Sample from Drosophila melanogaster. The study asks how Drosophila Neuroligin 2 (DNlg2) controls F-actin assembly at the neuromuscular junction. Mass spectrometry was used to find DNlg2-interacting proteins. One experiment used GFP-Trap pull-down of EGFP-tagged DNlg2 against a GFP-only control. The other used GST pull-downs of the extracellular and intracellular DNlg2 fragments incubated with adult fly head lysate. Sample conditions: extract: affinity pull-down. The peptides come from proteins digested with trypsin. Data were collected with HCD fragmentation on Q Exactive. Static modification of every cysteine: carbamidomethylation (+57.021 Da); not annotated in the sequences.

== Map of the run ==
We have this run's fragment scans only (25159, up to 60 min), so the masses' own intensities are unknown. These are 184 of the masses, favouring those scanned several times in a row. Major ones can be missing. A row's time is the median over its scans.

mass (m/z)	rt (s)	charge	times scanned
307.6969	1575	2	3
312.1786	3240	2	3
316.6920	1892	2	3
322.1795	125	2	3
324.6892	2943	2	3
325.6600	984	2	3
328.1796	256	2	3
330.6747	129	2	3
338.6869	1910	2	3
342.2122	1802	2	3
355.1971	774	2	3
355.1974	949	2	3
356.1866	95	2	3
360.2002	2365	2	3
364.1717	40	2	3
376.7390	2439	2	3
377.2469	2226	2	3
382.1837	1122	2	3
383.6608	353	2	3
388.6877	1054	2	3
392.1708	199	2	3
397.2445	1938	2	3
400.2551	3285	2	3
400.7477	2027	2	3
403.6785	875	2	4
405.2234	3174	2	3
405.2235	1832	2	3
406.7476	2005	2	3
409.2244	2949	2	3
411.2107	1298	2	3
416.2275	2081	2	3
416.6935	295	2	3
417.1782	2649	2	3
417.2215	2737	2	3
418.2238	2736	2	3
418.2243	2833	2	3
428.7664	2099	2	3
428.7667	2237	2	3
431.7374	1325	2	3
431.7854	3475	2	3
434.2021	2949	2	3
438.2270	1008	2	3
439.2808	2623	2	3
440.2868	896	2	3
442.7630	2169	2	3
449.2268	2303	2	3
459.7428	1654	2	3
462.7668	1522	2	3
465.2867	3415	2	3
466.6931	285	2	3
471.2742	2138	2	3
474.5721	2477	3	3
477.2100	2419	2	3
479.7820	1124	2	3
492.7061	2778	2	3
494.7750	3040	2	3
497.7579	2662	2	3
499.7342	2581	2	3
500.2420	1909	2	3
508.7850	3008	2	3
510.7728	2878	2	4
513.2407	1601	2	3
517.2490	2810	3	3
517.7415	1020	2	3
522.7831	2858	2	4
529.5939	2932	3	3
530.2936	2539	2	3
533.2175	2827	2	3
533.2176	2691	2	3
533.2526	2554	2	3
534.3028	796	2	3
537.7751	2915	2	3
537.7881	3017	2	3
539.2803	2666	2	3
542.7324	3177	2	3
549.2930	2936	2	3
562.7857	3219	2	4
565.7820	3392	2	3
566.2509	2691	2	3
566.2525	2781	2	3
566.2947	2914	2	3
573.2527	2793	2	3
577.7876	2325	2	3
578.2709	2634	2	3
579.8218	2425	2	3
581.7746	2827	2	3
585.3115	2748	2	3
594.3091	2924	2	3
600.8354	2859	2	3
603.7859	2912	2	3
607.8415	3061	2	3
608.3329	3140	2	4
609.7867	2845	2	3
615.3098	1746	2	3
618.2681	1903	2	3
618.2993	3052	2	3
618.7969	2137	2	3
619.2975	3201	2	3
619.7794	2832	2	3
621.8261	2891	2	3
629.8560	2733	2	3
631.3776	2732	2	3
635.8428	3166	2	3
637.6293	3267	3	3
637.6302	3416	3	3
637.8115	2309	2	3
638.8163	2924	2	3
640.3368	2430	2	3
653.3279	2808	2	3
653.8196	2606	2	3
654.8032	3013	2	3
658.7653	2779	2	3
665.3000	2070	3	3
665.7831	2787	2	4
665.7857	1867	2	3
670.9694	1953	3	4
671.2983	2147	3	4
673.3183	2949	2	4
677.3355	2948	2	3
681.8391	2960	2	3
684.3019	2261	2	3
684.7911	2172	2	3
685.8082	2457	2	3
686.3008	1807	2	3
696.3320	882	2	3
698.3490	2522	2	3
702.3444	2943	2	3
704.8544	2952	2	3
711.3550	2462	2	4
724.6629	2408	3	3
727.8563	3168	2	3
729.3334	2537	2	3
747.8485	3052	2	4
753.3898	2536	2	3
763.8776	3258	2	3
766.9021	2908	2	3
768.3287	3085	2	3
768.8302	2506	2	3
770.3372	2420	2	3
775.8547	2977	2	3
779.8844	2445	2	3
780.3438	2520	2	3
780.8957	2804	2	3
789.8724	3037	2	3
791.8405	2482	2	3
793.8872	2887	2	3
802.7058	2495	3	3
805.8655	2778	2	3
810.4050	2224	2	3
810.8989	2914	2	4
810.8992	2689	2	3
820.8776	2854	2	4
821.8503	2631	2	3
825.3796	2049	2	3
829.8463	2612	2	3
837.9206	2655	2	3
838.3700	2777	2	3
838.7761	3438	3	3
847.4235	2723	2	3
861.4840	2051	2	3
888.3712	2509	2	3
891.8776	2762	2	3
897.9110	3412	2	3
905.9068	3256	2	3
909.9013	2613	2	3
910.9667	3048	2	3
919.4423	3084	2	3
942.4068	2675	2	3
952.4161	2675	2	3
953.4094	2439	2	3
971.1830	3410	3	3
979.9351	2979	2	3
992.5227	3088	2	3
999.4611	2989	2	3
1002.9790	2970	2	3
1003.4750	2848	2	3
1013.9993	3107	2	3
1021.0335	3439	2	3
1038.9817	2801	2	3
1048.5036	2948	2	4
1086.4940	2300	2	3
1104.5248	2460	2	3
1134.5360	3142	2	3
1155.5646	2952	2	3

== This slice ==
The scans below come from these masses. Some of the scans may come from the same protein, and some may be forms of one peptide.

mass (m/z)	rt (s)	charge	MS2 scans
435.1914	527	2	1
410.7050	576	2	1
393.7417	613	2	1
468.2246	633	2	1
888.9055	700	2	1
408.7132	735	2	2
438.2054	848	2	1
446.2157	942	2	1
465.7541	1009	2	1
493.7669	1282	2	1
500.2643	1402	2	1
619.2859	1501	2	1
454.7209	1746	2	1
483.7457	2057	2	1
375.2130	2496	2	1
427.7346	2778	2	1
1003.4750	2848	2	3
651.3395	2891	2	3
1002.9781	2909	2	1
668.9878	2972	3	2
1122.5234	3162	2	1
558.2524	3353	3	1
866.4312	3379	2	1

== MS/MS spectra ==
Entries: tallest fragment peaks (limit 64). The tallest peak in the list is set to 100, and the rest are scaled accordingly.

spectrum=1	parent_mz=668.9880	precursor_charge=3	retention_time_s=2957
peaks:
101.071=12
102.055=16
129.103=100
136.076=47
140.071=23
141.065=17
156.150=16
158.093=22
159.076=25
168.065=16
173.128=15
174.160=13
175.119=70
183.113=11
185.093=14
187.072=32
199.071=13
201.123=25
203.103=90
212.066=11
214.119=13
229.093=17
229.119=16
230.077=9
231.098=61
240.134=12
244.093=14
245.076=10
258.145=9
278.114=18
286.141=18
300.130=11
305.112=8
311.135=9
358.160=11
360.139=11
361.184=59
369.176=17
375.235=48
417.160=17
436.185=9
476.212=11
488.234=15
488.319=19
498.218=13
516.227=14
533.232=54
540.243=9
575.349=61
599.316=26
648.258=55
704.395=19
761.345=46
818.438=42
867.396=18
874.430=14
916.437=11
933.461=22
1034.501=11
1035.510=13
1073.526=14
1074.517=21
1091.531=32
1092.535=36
Top hit: TEEGVVNNAGTDNESISIR
Probability correct: 0.99
Ions assigned:
ion	m/z
y1	175.119
y3	375.235
y4	488.319
y5	575.349
y6	704.395
y7	818.438
y8	933.461
y9	1034.501
y10	1091.531
b2	231.098
b3	360.139
b4	417.160
b5	516.227
y1-NH3	158.093
y8-NH3	916.437
y10-H2O	1073.526
y10-NH3	1074.517
b5-H2O	498.218
a2	203.103
a5	488.234
EGV internal	286.141
NNA internal	300.130
imm E	102.055
y9 isotope	1035.510
y10 isotope	1092.535

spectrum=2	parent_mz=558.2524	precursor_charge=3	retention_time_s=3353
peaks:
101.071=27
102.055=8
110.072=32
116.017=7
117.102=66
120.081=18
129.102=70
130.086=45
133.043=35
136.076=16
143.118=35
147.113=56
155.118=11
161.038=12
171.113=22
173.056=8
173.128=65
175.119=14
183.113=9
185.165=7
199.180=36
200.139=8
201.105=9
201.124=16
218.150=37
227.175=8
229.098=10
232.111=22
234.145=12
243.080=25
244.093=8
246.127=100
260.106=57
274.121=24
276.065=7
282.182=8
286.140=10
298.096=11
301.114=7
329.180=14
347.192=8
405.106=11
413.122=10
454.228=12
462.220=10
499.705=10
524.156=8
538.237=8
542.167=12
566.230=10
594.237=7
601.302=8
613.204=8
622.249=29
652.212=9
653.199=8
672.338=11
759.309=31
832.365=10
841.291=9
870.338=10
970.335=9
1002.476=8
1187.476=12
Top hit: VCILGDQQHCDEAK
Probability correct: 0.99
Ions assigned:
ion	m/z
y1	147.113
y2	218.150
y3	347.192
y4	462.220
y5	622.249
y6	759.309
y10	1187.476
y10++	594.237
b2	260.106
y1-H2O	129.102
y1-NH3	130.086
y2-H2O	200.139
y2-NH3	201.124
y3-H2O	329.180
y7-NH3	870.338
y8-NH3++	499.705
a2	232.111
LGD internal	286.140
GDQ internal	301.114
CDE internal	405.106
HCD internal	413.122
HCDE internal	542.167
imm Q	101.071
imm E	102.055
imm H	110.072
imm C(cam)	133.043

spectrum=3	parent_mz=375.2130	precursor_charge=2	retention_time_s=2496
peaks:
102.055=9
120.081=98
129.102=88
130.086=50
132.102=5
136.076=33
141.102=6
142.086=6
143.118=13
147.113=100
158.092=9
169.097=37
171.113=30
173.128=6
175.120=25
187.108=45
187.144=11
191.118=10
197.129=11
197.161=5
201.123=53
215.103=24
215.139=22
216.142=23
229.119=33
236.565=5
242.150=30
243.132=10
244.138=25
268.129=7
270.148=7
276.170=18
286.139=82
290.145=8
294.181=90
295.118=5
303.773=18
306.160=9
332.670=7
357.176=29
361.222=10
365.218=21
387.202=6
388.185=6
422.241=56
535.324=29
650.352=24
Top hit: VDLGAFK
Probability correct: 0.99
Ions assigned:
ion	m/z
y1	147.113
y2	294.181
y3	365.218
y4	422.241
y5	535.324
y6	650.352
b2	215.103
y1-H2O	129.102
y1-NH3	130.086
y2-H2O	276.170
a2	187.108
LG-CO internal	143.118
LG internal	171.113
DL-CO internal	201.123
DL internal	229.119
LGA internal	242.150
DLG internal	286.139
DLGA internal	357.176
imm F	120.081

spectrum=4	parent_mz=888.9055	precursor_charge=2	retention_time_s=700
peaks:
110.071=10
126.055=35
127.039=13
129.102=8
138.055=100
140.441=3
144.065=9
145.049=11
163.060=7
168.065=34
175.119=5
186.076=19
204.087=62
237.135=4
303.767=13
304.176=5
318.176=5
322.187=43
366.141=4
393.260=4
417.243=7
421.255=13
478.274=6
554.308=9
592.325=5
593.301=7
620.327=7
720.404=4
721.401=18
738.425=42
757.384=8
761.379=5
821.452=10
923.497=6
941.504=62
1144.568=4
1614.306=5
Top hit: AIHVGNK, glycosylated (about 1038 Da of glycan, composition uncertain)
Probability correct: 0.90
Ions assigned:
ion	m/z
y3	318.176
y4	417.243
y5	554.308
b3	322.187
b4	421.255
b5	478.274
b6	592.325
y1-H2O	129.102
b3-H2O	304.176
a4	393.260
HexNAc fragment oxonium	138.055
HexNAc fragment oxonium	144.065
HexNAc-2H2O oxonium	168.065
HexNAc-H2O oxonium	186.076
HexNAc oxonium	204.087
HexHexNAc oxonium	366.141
Y0	738.425
Y1	941.504
Y2	1144.568
HV internal	237.135
imm H	110.071

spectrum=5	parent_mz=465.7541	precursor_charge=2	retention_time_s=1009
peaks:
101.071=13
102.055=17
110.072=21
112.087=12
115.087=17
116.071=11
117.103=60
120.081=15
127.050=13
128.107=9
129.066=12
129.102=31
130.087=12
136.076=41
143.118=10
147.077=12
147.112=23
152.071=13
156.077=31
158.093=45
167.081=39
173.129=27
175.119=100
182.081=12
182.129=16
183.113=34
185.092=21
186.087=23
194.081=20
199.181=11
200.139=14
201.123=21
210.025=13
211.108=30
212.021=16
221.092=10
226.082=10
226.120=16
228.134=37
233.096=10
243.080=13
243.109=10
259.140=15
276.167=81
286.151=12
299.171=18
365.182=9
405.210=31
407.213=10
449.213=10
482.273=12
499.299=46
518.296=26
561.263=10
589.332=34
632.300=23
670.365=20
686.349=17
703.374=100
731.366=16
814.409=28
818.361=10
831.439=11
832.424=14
Top hit: VQNAIETR
Probability correct: 0.99
Ions assigned:
ion	m/z
y1	175.119
y2	276.167
y3	405.210
y4	518.296
y5	589.332
y6	703.374
y7	831.439
b2	228.134
y1-NH3	158.093
y2-NH3	259.140
y6-NH3	686.349
y7-NH3	814.409
y7-H2O++	407.213
b2-NH3	211.108
a2	200.139
NAI internal	299.171
imm Q	101.071
imm E	102.055
imm R-NH3	112.087

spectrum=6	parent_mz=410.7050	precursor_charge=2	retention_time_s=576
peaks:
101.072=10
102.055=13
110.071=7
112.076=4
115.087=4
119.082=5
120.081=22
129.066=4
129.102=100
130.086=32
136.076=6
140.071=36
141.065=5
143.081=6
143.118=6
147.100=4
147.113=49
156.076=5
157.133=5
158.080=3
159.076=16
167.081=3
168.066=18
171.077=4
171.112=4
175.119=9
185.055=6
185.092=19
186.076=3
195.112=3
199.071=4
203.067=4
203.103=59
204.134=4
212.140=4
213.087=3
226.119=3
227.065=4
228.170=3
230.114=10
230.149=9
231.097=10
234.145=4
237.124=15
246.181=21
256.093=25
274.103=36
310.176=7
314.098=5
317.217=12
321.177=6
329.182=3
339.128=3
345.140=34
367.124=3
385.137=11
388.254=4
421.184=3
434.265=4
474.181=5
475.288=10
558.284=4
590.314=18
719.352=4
Top hit: TEDSAAVK
Probability correct: 0.99
Ions assigned:
ion	m/z
y1	147.113
y2	246.181
y3	317.217
y4	388.254
y5	475.288
y6	590.314
y7	719.352
b2	231.097
y1-H2O	129.102
y1-NH3	130.086
y2-H2O	228.170
b2-H2O	213.087
a2	203.103
SAA internal	230.114
DSA-H2O internal	256.093
DSA internal	274.103
SAAV internal	329.182
DSAA internal	345.140
imm E	102.055

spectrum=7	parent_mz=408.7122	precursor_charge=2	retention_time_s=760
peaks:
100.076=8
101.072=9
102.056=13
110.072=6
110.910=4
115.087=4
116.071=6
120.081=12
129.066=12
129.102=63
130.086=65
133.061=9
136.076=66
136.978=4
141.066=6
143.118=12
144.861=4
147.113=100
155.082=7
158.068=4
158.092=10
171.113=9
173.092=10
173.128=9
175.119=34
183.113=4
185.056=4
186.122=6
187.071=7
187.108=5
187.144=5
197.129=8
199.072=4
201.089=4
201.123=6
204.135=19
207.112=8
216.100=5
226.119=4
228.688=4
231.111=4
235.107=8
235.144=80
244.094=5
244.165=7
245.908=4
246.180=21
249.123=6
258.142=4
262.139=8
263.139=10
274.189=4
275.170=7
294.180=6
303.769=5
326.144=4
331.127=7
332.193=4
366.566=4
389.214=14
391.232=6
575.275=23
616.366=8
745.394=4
Top hit: AGLGEGGAGK
Probability correct: 0.99
Ions assigned:
ion	m/z
y1	147.113
y2	204.135
y3	275.170
y4	332.193
y5	389.214
y7	575.275
y9	745.394
b2	129.066
y1-H2O	129.102
y1-NH3	130.086
y2-H2O	186.122
y2-NH3	187.108
y3-NH3	258.142
a2	101.072
GEG internal	244.094
imm E	102.056

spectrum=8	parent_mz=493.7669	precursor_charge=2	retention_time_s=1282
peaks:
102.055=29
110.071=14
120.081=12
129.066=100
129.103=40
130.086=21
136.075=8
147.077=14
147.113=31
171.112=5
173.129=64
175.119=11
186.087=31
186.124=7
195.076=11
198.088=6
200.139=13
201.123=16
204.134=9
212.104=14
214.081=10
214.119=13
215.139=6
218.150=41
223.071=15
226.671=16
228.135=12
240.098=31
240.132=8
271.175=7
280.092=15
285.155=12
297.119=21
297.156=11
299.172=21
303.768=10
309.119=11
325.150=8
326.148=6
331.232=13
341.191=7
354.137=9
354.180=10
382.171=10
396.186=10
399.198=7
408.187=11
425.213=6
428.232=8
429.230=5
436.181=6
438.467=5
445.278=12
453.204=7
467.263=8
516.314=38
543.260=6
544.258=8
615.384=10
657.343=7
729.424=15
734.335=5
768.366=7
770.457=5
Top hit: EQGGVANIAK
Probability correct: 0.99
Ions assigned:
ion	m/z
y1	147.113
y2	218.150
y3	331.232
y4	445.278
y5	516.314
y6	615.384
y8	729.424
y1-H2O	129.103
y1-NH3	130.086
y2-H2O	200.139
y2-NH3	201.123
b2-H2O	240.098
b3-H2O	297.119
b4-H2O	354.137
b5-H2O	453.204
a1	102.055
GGV internal	214.119
GVA internal	228.135
VAN internal	285.155
ANI internal	299.172

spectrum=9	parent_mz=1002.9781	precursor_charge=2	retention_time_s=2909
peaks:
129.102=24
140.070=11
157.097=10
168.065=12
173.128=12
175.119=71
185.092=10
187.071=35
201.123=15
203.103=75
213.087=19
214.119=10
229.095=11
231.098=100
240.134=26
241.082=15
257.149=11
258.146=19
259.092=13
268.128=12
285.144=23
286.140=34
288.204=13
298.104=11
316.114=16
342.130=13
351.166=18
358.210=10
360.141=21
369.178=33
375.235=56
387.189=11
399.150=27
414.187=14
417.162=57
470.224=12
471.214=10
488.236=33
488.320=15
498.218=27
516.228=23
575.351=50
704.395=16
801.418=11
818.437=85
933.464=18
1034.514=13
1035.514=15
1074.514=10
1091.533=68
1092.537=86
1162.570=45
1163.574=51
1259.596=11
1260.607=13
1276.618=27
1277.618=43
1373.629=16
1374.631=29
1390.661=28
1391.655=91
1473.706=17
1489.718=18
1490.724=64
The same neutral mass as scan 1, in a different charge state. Shared peaks include that scan's y3, y4, y5, y6, y7, y8, y9 and y10.
Top hit: TEEGVVNNAGTDNESISIR
Probability correct: 0.99
Ions assigned:
ion	m/z
y1	175.119
y2	288.204
y3	375.235
y4	488.320
y5	575.351
y6	704.395
y7	818.437
y8	933.464
y9	1034.514
y10	1091.533
y11	1162.570
y12	1276.618
y13	1390.661
y14	1489.718
b2	231.098
b3	360.141
b4	417.162
b5	516.228
y3-NH3	358.210
y7-NH3	801.418
y10-NH3	1074.514
y12-NH3	1259.596
y13-NH3	1373.629
b2-H2O	213.087
b3-H2O	342.130
b4-H2O	399.150
b5-H2O	498.218
a2	203.103
a5	488.236
GV-CO internal	129.102
GV internal	157.097
SI-CO internal	173.128
EG internal	187.071
SI internal	201.123
VN internal	214.119
NN internal	229.095
EE-H2O internal	241.082
EE internal	259.092
EGV-H2O internal	268.128
EGV internal	286.140
EEG-H2O internal	298.104
EEG internal	316.114
y9 isotope	1035.514
y10 isotope	1092.537
y11 isotope	1163.574
y12-NH3 isotope	1260.607

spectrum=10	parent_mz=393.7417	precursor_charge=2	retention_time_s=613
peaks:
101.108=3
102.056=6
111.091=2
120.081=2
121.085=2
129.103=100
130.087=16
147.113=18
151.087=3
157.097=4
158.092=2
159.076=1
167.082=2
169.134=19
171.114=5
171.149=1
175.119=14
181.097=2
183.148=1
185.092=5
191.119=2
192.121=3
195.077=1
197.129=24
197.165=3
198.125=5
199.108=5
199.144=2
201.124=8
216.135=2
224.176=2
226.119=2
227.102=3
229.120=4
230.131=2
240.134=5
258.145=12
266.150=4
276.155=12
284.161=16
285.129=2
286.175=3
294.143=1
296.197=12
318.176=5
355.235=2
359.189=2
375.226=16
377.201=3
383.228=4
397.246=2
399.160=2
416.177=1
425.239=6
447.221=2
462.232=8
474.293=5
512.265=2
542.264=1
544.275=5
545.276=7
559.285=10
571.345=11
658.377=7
Top hit: KSPVVEK
Probability correct: 0.90
Ions assigned:
ion	m/z
y1	147.113
y2	276.155
y3	375.226
y4	474.293
y5	571.345
y5++	286.175
y6	658.377
b2	216.135
y1-H2O	129.103
y1-NH3	130.087
y2-H2O	258.145
b2-H2O	198.125
b2-NH3	199.108
a1	101.108
SPV-H2O internal	266.150
SPV internal	284.161
PVV internal	296.197
SPVV internal	383.228
PVVE internal	425.239
imm E	102.056

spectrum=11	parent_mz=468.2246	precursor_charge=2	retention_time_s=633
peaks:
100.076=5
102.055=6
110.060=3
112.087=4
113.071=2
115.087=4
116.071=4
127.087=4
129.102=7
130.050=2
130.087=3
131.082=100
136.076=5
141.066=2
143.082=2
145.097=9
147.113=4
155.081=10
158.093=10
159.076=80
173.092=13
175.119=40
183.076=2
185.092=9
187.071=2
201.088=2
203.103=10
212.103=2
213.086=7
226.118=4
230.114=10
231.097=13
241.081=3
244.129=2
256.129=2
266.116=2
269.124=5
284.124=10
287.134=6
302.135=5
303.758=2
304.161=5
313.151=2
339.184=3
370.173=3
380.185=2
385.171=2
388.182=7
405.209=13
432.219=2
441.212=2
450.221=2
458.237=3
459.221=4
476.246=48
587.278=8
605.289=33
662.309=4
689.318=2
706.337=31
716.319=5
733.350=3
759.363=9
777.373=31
Top hit: SAATEATER
Probability correct: 0.99
Ions assigned:
ion	m/z
y1	175.119
y2	304.161
y3	405.209
y4	476.246
y5	605.289
y6	706.337
y7	777.373
b2	159.076
b3	230.114
y1-NH3	158.093
y2-NH3	287.134
y3-NH3	388.182
y4-H2O	458.237
y5-H2O	587.278
y7-H2O	759.363
y7-H2O++	380.185
b2-H2O	141.066
b3-H2O	212.103
b4-H2O	313.151
a2	131.082
prec-H2O++	459.221
AA-CO internal	115.087
AA internal	143.082
AT-CO internal	145.097
AT-H2O internal	155.081
AT internal	173.092
EA-H2O internal	183.076
EA internal	201.088
TE-CO internal	203.103
TE-H2O internal	213.086
AAT-H2O internal	226.118
TE internal	231.097
AAT internal	244.129
ATE-H2O internal	284.124
ATE internal	302.135
imm E	102.055
imm R-NH3	112.087

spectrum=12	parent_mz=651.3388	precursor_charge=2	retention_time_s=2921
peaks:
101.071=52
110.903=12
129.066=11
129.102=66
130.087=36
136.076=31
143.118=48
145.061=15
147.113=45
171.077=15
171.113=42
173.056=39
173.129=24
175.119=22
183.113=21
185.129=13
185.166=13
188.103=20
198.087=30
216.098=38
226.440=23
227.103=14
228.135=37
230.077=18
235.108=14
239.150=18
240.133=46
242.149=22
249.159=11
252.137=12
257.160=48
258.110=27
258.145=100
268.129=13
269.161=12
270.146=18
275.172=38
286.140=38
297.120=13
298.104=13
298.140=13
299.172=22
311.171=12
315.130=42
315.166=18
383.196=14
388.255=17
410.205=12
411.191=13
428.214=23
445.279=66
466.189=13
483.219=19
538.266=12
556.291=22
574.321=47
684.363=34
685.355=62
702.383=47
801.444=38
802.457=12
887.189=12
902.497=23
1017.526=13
Top hit: DGLNTVQEGLQK
Probability correct: 0.99
Ions assigned:
ion	m/z
y1	147.113
y2	275.172
y3	388.255
y4	445.279
y5	574.321
y6	702.383
y7	801.444
y8	902.497
b2	173.056
b3	286.140
y1-H2O	129.102
y1-NH3	130.087
y2-H2O	257.160
y6-H2O	684.363
y6-NH3	685.355
b3-H2O	268.129
b5-H2O	483.219
a2	145.061
a3	258.145
QEG-H2O internal	297.120
GLQ internal	299.172
QEG internal	315.130
NTV internal	315.166
QEGL internal	428.214
imm Q	101.071

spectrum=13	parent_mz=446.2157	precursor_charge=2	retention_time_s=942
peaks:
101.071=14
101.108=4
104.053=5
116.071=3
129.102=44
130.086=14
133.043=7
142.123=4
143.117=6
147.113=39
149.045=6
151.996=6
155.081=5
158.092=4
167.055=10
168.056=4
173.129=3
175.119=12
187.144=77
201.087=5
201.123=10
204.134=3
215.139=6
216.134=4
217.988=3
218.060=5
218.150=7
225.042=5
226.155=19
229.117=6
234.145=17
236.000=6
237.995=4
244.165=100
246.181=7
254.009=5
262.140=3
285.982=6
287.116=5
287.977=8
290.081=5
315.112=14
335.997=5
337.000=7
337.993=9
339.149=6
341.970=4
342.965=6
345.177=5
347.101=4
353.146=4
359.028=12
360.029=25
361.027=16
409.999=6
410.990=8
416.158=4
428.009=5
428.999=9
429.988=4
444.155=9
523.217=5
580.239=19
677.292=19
Top hit: TLPGCESK
Probability correct: 0.98
Ions assigned:
ion	m/z
y1	147.113
y2	234.145
y4	523.217
y5	580.239
y6	677.292
y6++	339.149
b2	215.139
y1-H2O	129.102
y1-NH3	130.086
y2-H2O	216.134
y3-H2O	345.177
a2	187.144
PGC internal	315.112
GCE internal	347.101
PGCE internal	444.155
imm K	101.108
imm C(cam)	133.043

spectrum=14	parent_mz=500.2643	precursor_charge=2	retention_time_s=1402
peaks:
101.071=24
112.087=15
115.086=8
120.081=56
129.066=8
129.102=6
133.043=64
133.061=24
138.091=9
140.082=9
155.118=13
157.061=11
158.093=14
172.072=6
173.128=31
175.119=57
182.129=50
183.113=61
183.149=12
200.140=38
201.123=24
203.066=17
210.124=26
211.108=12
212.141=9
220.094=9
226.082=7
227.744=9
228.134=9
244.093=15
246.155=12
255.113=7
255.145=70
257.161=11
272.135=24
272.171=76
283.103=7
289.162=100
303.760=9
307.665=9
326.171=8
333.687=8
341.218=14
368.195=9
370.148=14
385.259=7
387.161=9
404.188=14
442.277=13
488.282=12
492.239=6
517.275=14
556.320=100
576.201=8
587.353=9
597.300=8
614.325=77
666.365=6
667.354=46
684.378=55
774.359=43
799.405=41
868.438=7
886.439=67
Top hit: ISDQGGGIPR
Probability correct: 0.99
Ions assigned:
ion	m/z
y1	175.119
y2	272.171
y3	385.259
y4	442.277
y6	556.320
y7	684.378
y8	799.405
y9	886.439
b2	201.123
y1-NH3	158.093
y2-NH3	255.145
y7-NH3	667.354
b2-H2O	183.113
a2	173.128
GGG internal	172.072
SD internal	203.066
GGI internal	228.134
DQ internal	244.093
imm Q	101.071
imm R-NH3	112.087

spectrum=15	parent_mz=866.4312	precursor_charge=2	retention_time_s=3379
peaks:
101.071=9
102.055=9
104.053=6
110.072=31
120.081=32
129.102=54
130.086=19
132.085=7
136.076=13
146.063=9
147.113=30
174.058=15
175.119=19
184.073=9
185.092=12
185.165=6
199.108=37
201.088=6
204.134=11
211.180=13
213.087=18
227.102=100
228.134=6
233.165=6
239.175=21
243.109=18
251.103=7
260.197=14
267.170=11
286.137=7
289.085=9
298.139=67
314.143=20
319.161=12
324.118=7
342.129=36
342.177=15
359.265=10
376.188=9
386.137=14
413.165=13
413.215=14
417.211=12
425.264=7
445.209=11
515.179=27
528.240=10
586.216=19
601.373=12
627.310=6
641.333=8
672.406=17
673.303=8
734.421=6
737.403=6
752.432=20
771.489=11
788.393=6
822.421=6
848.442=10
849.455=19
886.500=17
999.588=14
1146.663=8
Top hit: [Acetyl]-MDPEAFLDVANQVIK
Probability correct: 0.99
Ions assigned:
ion	m/z
y1	147.113
y2	260.197
y3	359.265
y5	601.373
y6	672.406
y8	886.500
y9	999.588
y10	1146.663
b1	174.058
b2	289.085
b3	386.137
b4	515.179
b5	586.216
y1-H2O	129.102
y1-NH3	130.086
a1	146.063
PEA internal	298.139
ANQ internal	314.143
DPE-H2O internal	324.118
DPE internal	342.129
NQV internal	342.177
FLD internal	376.188
DPEA internal	413.165
VANQ internal	413.215
PEAF internal	445.209
imm Q	101.071
imm E	102.055
imm M	104.053
imm F	120.081

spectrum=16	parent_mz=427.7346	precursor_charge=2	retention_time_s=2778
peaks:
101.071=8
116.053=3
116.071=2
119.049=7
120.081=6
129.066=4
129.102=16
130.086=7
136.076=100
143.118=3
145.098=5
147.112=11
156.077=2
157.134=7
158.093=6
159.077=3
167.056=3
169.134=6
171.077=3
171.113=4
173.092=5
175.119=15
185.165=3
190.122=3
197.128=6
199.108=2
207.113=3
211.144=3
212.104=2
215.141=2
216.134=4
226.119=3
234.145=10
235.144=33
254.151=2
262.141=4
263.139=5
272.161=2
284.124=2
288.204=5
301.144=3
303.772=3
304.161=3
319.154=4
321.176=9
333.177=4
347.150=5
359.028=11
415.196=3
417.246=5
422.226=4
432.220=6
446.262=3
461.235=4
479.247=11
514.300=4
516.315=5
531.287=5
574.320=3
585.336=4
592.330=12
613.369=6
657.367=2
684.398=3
Top hit: YVIGTSSK
Probability correct: 0.99
Ions assigned:
ion	m/z
y1	147.112
y2	234.145
y3	321.176
y4	422.226
y5	479.247
y6	592.330
b2	263.139
y1-H2O	129.102
y1-NH3	130.086
y2-H2O	216.134
y5-H2O	461.235
y6-H2O	574.320
a2	235.144
IG-CO internal	143.118
GT internal	159.077
IG internal	171.113
IGT-H2O internal	254.151
IGT internal	272.161
imm Y	136.076

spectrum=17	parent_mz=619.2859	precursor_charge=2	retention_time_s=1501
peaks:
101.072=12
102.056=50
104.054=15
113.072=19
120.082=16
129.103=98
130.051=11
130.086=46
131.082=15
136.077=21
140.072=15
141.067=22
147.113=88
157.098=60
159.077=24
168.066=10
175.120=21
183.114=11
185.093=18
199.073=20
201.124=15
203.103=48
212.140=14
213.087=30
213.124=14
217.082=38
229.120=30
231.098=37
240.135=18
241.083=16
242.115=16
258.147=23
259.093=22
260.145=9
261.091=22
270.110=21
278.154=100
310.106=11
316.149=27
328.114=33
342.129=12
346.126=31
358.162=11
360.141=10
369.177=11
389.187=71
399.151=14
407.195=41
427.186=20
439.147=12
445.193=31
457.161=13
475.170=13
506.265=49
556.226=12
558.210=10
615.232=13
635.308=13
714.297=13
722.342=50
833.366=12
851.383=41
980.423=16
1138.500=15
Top hit: VGTEESEVEMK
Probability correct: 0.99
Ions assigned:
ion	m/z
y1	147.113
y2	278.154
y3	407.195
y4	506.265
y5	635.308
y6	722.342
y7	851.383
y8	980.423
y10	1138.500
b2	157.098
b3	258.147
y1-NH3	130.086
y2-H2O	260.145
y3-H2O	389.187
y7-H2O	833.366
b3-H2O	240.135
b4-H2O	369.177
b7-H2O	714.297
a2	129.103
GT-CO internal	131.082
GT-H2O internal	141.067
GT internal	159.077
ES-H2O internal	199.073
EV-CO internal	201.124
TE-CO internal	203.103
TE-H2O internal	213.087
ES internal	217.082
EV internal	229.120
TE internal	231.098
EE-H2O internal	241.083
EE internal	259.093
EM internal	261.091
SEV internal	316.149
EES-H2O internal	328.114
TEE-H2O internal	342.129
EES internal	346.126
EVE internal	358.162
TEE internal	360.141
ESEV internal	445.193
EESE internal	475.170
imm E	102.056
imm M	104.054

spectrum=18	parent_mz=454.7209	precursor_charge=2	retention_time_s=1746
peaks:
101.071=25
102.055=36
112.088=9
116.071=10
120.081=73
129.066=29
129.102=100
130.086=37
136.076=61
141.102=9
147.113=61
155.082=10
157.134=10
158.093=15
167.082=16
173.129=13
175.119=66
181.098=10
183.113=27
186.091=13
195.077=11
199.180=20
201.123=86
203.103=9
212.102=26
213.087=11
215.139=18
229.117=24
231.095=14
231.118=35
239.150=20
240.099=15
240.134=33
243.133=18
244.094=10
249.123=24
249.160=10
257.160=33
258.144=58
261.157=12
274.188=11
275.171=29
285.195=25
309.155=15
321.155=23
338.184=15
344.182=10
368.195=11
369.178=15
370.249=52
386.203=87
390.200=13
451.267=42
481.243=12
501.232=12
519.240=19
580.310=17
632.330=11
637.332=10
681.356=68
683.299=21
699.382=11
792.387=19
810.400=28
Top hit: EFLEDQK
Probability correct: 0.98
Ions assigned:
ion	m/z
y1	147.113
y2	275.171
y5	632.330
b3	390.200
b4	519.240
y1-H2O	129.102
y1-NH3	130.086
y2-H2O	257.160
y2-NH3	258.144
b4-H2O	501.232
a1	102.055
a2	249.123
imm Q	101.071
imm F	120.081

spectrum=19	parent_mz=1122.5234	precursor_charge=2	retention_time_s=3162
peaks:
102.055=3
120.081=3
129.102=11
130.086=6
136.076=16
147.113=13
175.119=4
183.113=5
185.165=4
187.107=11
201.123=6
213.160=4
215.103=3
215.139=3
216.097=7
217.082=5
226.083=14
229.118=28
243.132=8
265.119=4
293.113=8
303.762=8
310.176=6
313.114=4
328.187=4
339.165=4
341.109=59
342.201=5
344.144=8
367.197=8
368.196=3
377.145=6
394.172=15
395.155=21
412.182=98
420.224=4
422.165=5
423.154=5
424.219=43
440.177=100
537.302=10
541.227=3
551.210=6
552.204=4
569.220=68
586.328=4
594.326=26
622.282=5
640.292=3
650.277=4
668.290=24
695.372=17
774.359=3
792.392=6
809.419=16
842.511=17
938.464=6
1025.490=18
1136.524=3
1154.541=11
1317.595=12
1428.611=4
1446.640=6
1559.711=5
Top hit: QNDVEVLEYESENTGLGGYK
Probability correct: 0.99
Ions assigned:
ion	m/z
y1	147.113
y2	310.176
y3	367.197
y4	424.219
y5	537.302
y6	594.326
y7	695.372
y8	809.419
y9	938.464
y10	1025.490
y11	1154.541
y12	1317.595
y13	1446.640
y14	1559.711
y1-H2O	129.102
y1-NH3	130.086
y8-NH3	792.392
y11-H2O	1136.524
b2-NH3	226.083
b3-NH3	341.109
b4-NH3	440.177
b5-NH3	569.220
b6-NH3	668.290
VL-CO internal	185.165
DV-CO internal	187.107
VE-CO internal	201.123
VL internal	213.160
DV internal	215.103
LE-CO internal	215.139
NT internal	216.097
ES internal	217.082
VE internal	229.118
LE internal	243.132
EY-CO internal	265.119
EY internal	293.113
VEV internal	328.187
EVL internal	342.201
DVE internal	344.144
imm E	102.055
imm Y	136.076

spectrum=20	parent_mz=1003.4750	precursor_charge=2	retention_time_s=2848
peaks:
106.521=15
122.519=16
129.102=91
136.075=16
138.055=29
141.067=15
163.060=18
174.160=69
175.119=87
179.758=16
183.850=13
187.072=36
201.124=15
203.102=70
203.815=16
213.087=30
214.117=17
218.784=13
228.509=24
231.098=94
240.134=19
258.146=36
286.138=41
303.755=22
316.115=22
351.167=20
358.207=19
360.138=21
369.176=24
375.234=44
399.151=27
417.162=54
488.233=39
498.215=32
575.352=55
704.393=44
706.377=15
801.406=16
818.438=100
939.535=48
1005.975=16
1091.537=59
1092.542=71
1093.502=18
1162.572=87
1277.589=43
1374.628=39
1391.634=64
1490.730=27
Compared with scan 1, the neutral mass is about 0.99 Da heavier. Shared peaks include that scan's b3, b4, y1, y3, y5, y6, y7 and y10.
Top hit: TEEGVVNN[Deamidated]AGTDNESISIR
Probability correct: 0.85
Ions assigned:
ion	m/z
y1	175.119
y3	375.234
y5	575.352
y6	704.393
y7	818.438
y10	1091.537
y11	1162.572
y12	1277.589
y13	1391.634
b2	231.098
b3	360.138
b4	417.162
y3-NH3	358.207
y7-NH3	801.406
y13-NH3	1374.628
b2-H2O	213.087
b4-H2O	399.151
b5-H2O	498.215
a2	203.102
EG internal	187.072
SI internal	201.124
VN internal	214.117
EGV internal	286.138
EEG internal	316.115
y10 isotope	1092.542

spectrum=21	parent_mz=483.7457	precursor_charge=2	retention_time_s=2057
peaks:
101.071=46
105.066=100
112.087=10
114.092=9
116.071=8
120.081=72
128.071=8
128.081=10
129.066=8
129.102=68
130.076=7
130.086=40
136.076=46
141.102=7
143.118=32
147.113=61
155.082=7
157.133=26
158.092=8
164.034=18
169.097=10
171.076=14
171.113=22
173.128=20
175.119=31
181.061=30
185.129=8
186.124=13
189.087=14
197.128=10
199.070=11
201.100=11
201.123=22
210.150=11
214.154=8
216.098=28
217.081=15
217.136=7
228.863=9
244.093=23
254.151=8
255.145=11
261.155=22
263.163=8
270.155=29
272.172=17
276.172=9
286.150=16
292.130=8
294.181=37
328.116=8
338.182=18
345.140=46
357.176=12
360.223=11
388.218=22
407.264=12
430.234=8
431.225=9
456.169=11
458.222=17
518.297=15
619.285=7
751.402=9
Top hit: SQTDQLFK
Probability correct: 0.60
Ions assigned:
ion	m/z
y1	147.113
y2	294.181
y3	407.264
y6	751.402
b2	216.098
y1-H2O	129.102
y1-NH3	130.086
y2-H2O	276.172
y4-NH3	518.297
y7-H2O++	431.225
b2-NH3	199.070
QTD internal	345.140
DQL internal	357.176
TDQL internal	458.222
imm Q	101.071
imm F	120.081

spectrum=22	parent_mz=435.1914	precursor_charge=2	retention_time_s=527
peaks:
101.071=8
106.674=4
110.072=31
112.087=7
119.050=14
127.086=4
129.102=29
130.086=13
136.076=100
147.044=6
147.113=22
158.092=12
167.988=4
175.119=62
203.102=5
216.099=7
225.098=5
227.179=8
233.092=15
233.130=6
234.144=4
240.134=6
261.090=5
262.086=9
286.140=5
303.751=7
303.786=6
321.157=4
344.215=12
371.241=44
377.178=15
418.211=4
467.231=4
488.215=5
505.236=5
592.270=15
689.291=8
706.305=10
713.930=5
Top hit: YNSQSDR
Probability correct: 0.99
Ions assigned:
ion	m/z
y1	175.119
y3	377.178
y4	505.236
y5	592.270
y6	706.305
y1-NH3	158.092
y4-NH3	488.215
y6-NH3	689.291
b2-NH3	261.090
SQ internal	216.099
imm Q	101.071
imm R-NH3	112.087
imm Y	136.076

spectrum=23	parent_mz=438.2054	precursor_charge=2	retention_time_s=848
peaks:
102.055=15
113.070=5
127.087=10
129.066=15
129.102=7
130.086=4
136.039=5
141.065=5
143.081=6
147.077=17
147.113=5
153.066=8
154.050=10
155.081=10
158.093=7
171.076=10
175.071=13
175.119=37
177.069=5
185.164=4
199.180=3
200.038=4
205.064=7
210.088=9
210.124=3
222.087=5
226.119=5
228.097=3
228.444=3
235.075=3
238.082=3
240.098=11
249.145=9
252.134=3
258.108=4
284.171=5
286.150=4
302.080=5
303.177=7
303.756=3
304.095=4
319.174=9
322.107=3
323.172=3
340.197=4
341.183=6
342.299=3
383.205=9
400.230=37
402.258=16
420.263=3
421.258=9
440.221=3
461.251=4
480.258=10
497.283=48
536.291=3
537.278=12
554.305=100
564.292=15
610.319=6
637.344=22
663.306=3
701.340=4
Top hit: SSM[Oxidation]GPPQR
Probability correct: 0.99
Ions assigned:
ion	m/z
y1	175.119
y2	303.177
y3	400.230
y4	497.283
y4++	249.145
y5	554.305
y6	701.340
b2	175.071
b3	322.107
y1-NH3	158.093
y2-NH3	286.150
y3-NH3	383.205
y4-NH3	480.258
y5-NH3	537.278
y6-CH4SO	637.344
b3-CH4SO	258.108
b3-H2O	304.095
a2	147.077
GP-CO internal	127.087
GP internal	155.081
M[Oxidation]G-CO internal	177.069
M[Oxidation]G internal	205.064
PQ internal	226.119
SM[Oxidation] internal	235.075
GPP internal	252.134
PPQ internal	323.172

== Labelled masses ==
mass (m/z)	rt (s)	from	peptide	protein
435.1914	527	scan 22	YNSQSDR	LD34147p (Q7K3E2)
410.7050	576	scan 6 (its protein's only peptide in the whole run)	TEDSAAVK	Peroxin-19 (H0RND5) (rests on one peptide)
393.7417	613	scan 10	KSPVVEK	RpL6
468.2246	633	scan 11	SAATEATER	LD34147p (Q7K3E2)
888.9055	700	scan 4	AIHVGNK, glycosylated (about 1038 Da of glycan, composition uncertain)	Carboxypeptidase (Q9VDT5)
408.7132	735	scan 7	AGLGEGGAGK	r-l
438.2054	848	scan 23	SSM[Oxidation]GPPQR	RpL10Ab
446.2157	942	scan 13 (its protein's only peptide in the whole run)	TLPGCESK	bgm (rests on one peptide)
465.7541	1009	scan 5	VQNAIETR	Carboxypeptidase (Q9VDT5)
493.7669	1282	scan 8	EQGGVANIAK	r-l
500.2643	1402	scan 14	ISDQGGGIPR	Pdk
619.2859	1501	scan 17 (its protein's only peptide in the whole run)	VGTEESEVEMK	fmt (rests on one peptide)
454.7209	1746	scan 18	EFLEDQK	LD34147p (Q7K3E2)
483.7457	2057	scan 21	SQTDQLFK (uncertain)	Pdk, if the peptide is right
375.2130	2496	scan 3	VDLGAFK	RpL6
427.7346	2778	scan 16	YVIGTSSK	RpL6
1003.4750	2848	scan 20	TEEGVVNN[Deamidated]AGTDNESISIR	Acp65Aa
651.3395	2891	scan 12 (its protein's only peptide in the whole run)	DGLNTVQEGLQK	Nplp2 (rests on one peptide)
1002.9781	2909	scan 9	TEEGVVNNAGTDNESISIR	Acp65Aa
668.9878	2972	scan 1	TEEGVVNNAGTDNESISIR	Acp65Aa
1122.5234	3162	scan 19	QNDVEVLEYESENTGLGGYK	Acp65Aa
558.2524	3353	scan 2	VCILGDQQHCDEAK	RpL10Ab
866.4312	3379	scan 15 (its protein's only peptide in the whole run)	[Acetyl]-MDPEAFLDVANQVIK	GH25683p (Q9VXG9) (rests on one peptide)

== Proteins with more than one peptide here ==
- Scans 1, 9, 19 and 20: 2 peptides of Adult cuticle protein 65Aa (Acp65Aa, P91941). These scans cover residues 23-42 and 54-72 of its 105 residues.
- Scans 2 and 23: 2 peptides of Large ribosomal subunit protein uL1 (RpL10Ab, Q9VTP4). These scans cover residues 65-78 and 208-215 of its 217 residues.
- Scans 3, 10 and 16: 3 peptides of Large ribosomal subunit protein eL6 (RpL6, Q9V9W3). These scans cover residues 51-57 and 163-177 of its 262 residues.
- Scans 4 and 5: 2 peptides of Carboxypeptidase (anon-WO02059370.13, Q9VDT5). These scans cover residues 233-240 and 353-359 of its 482 residues.
- Scans 7 and 8: 2 peptides of Uridine 5'-monophosphate synthase (r-l, Q01637). These scans cover residues 157-166 and 362-371 of its 493 residues.
- Scans 11, 18 and 22: 3 peptides of LD34147p (Dmel\CG5080, Q7K3E2). These scans cover residues 108-114, 157-163 and 296-304 of its 554 residues.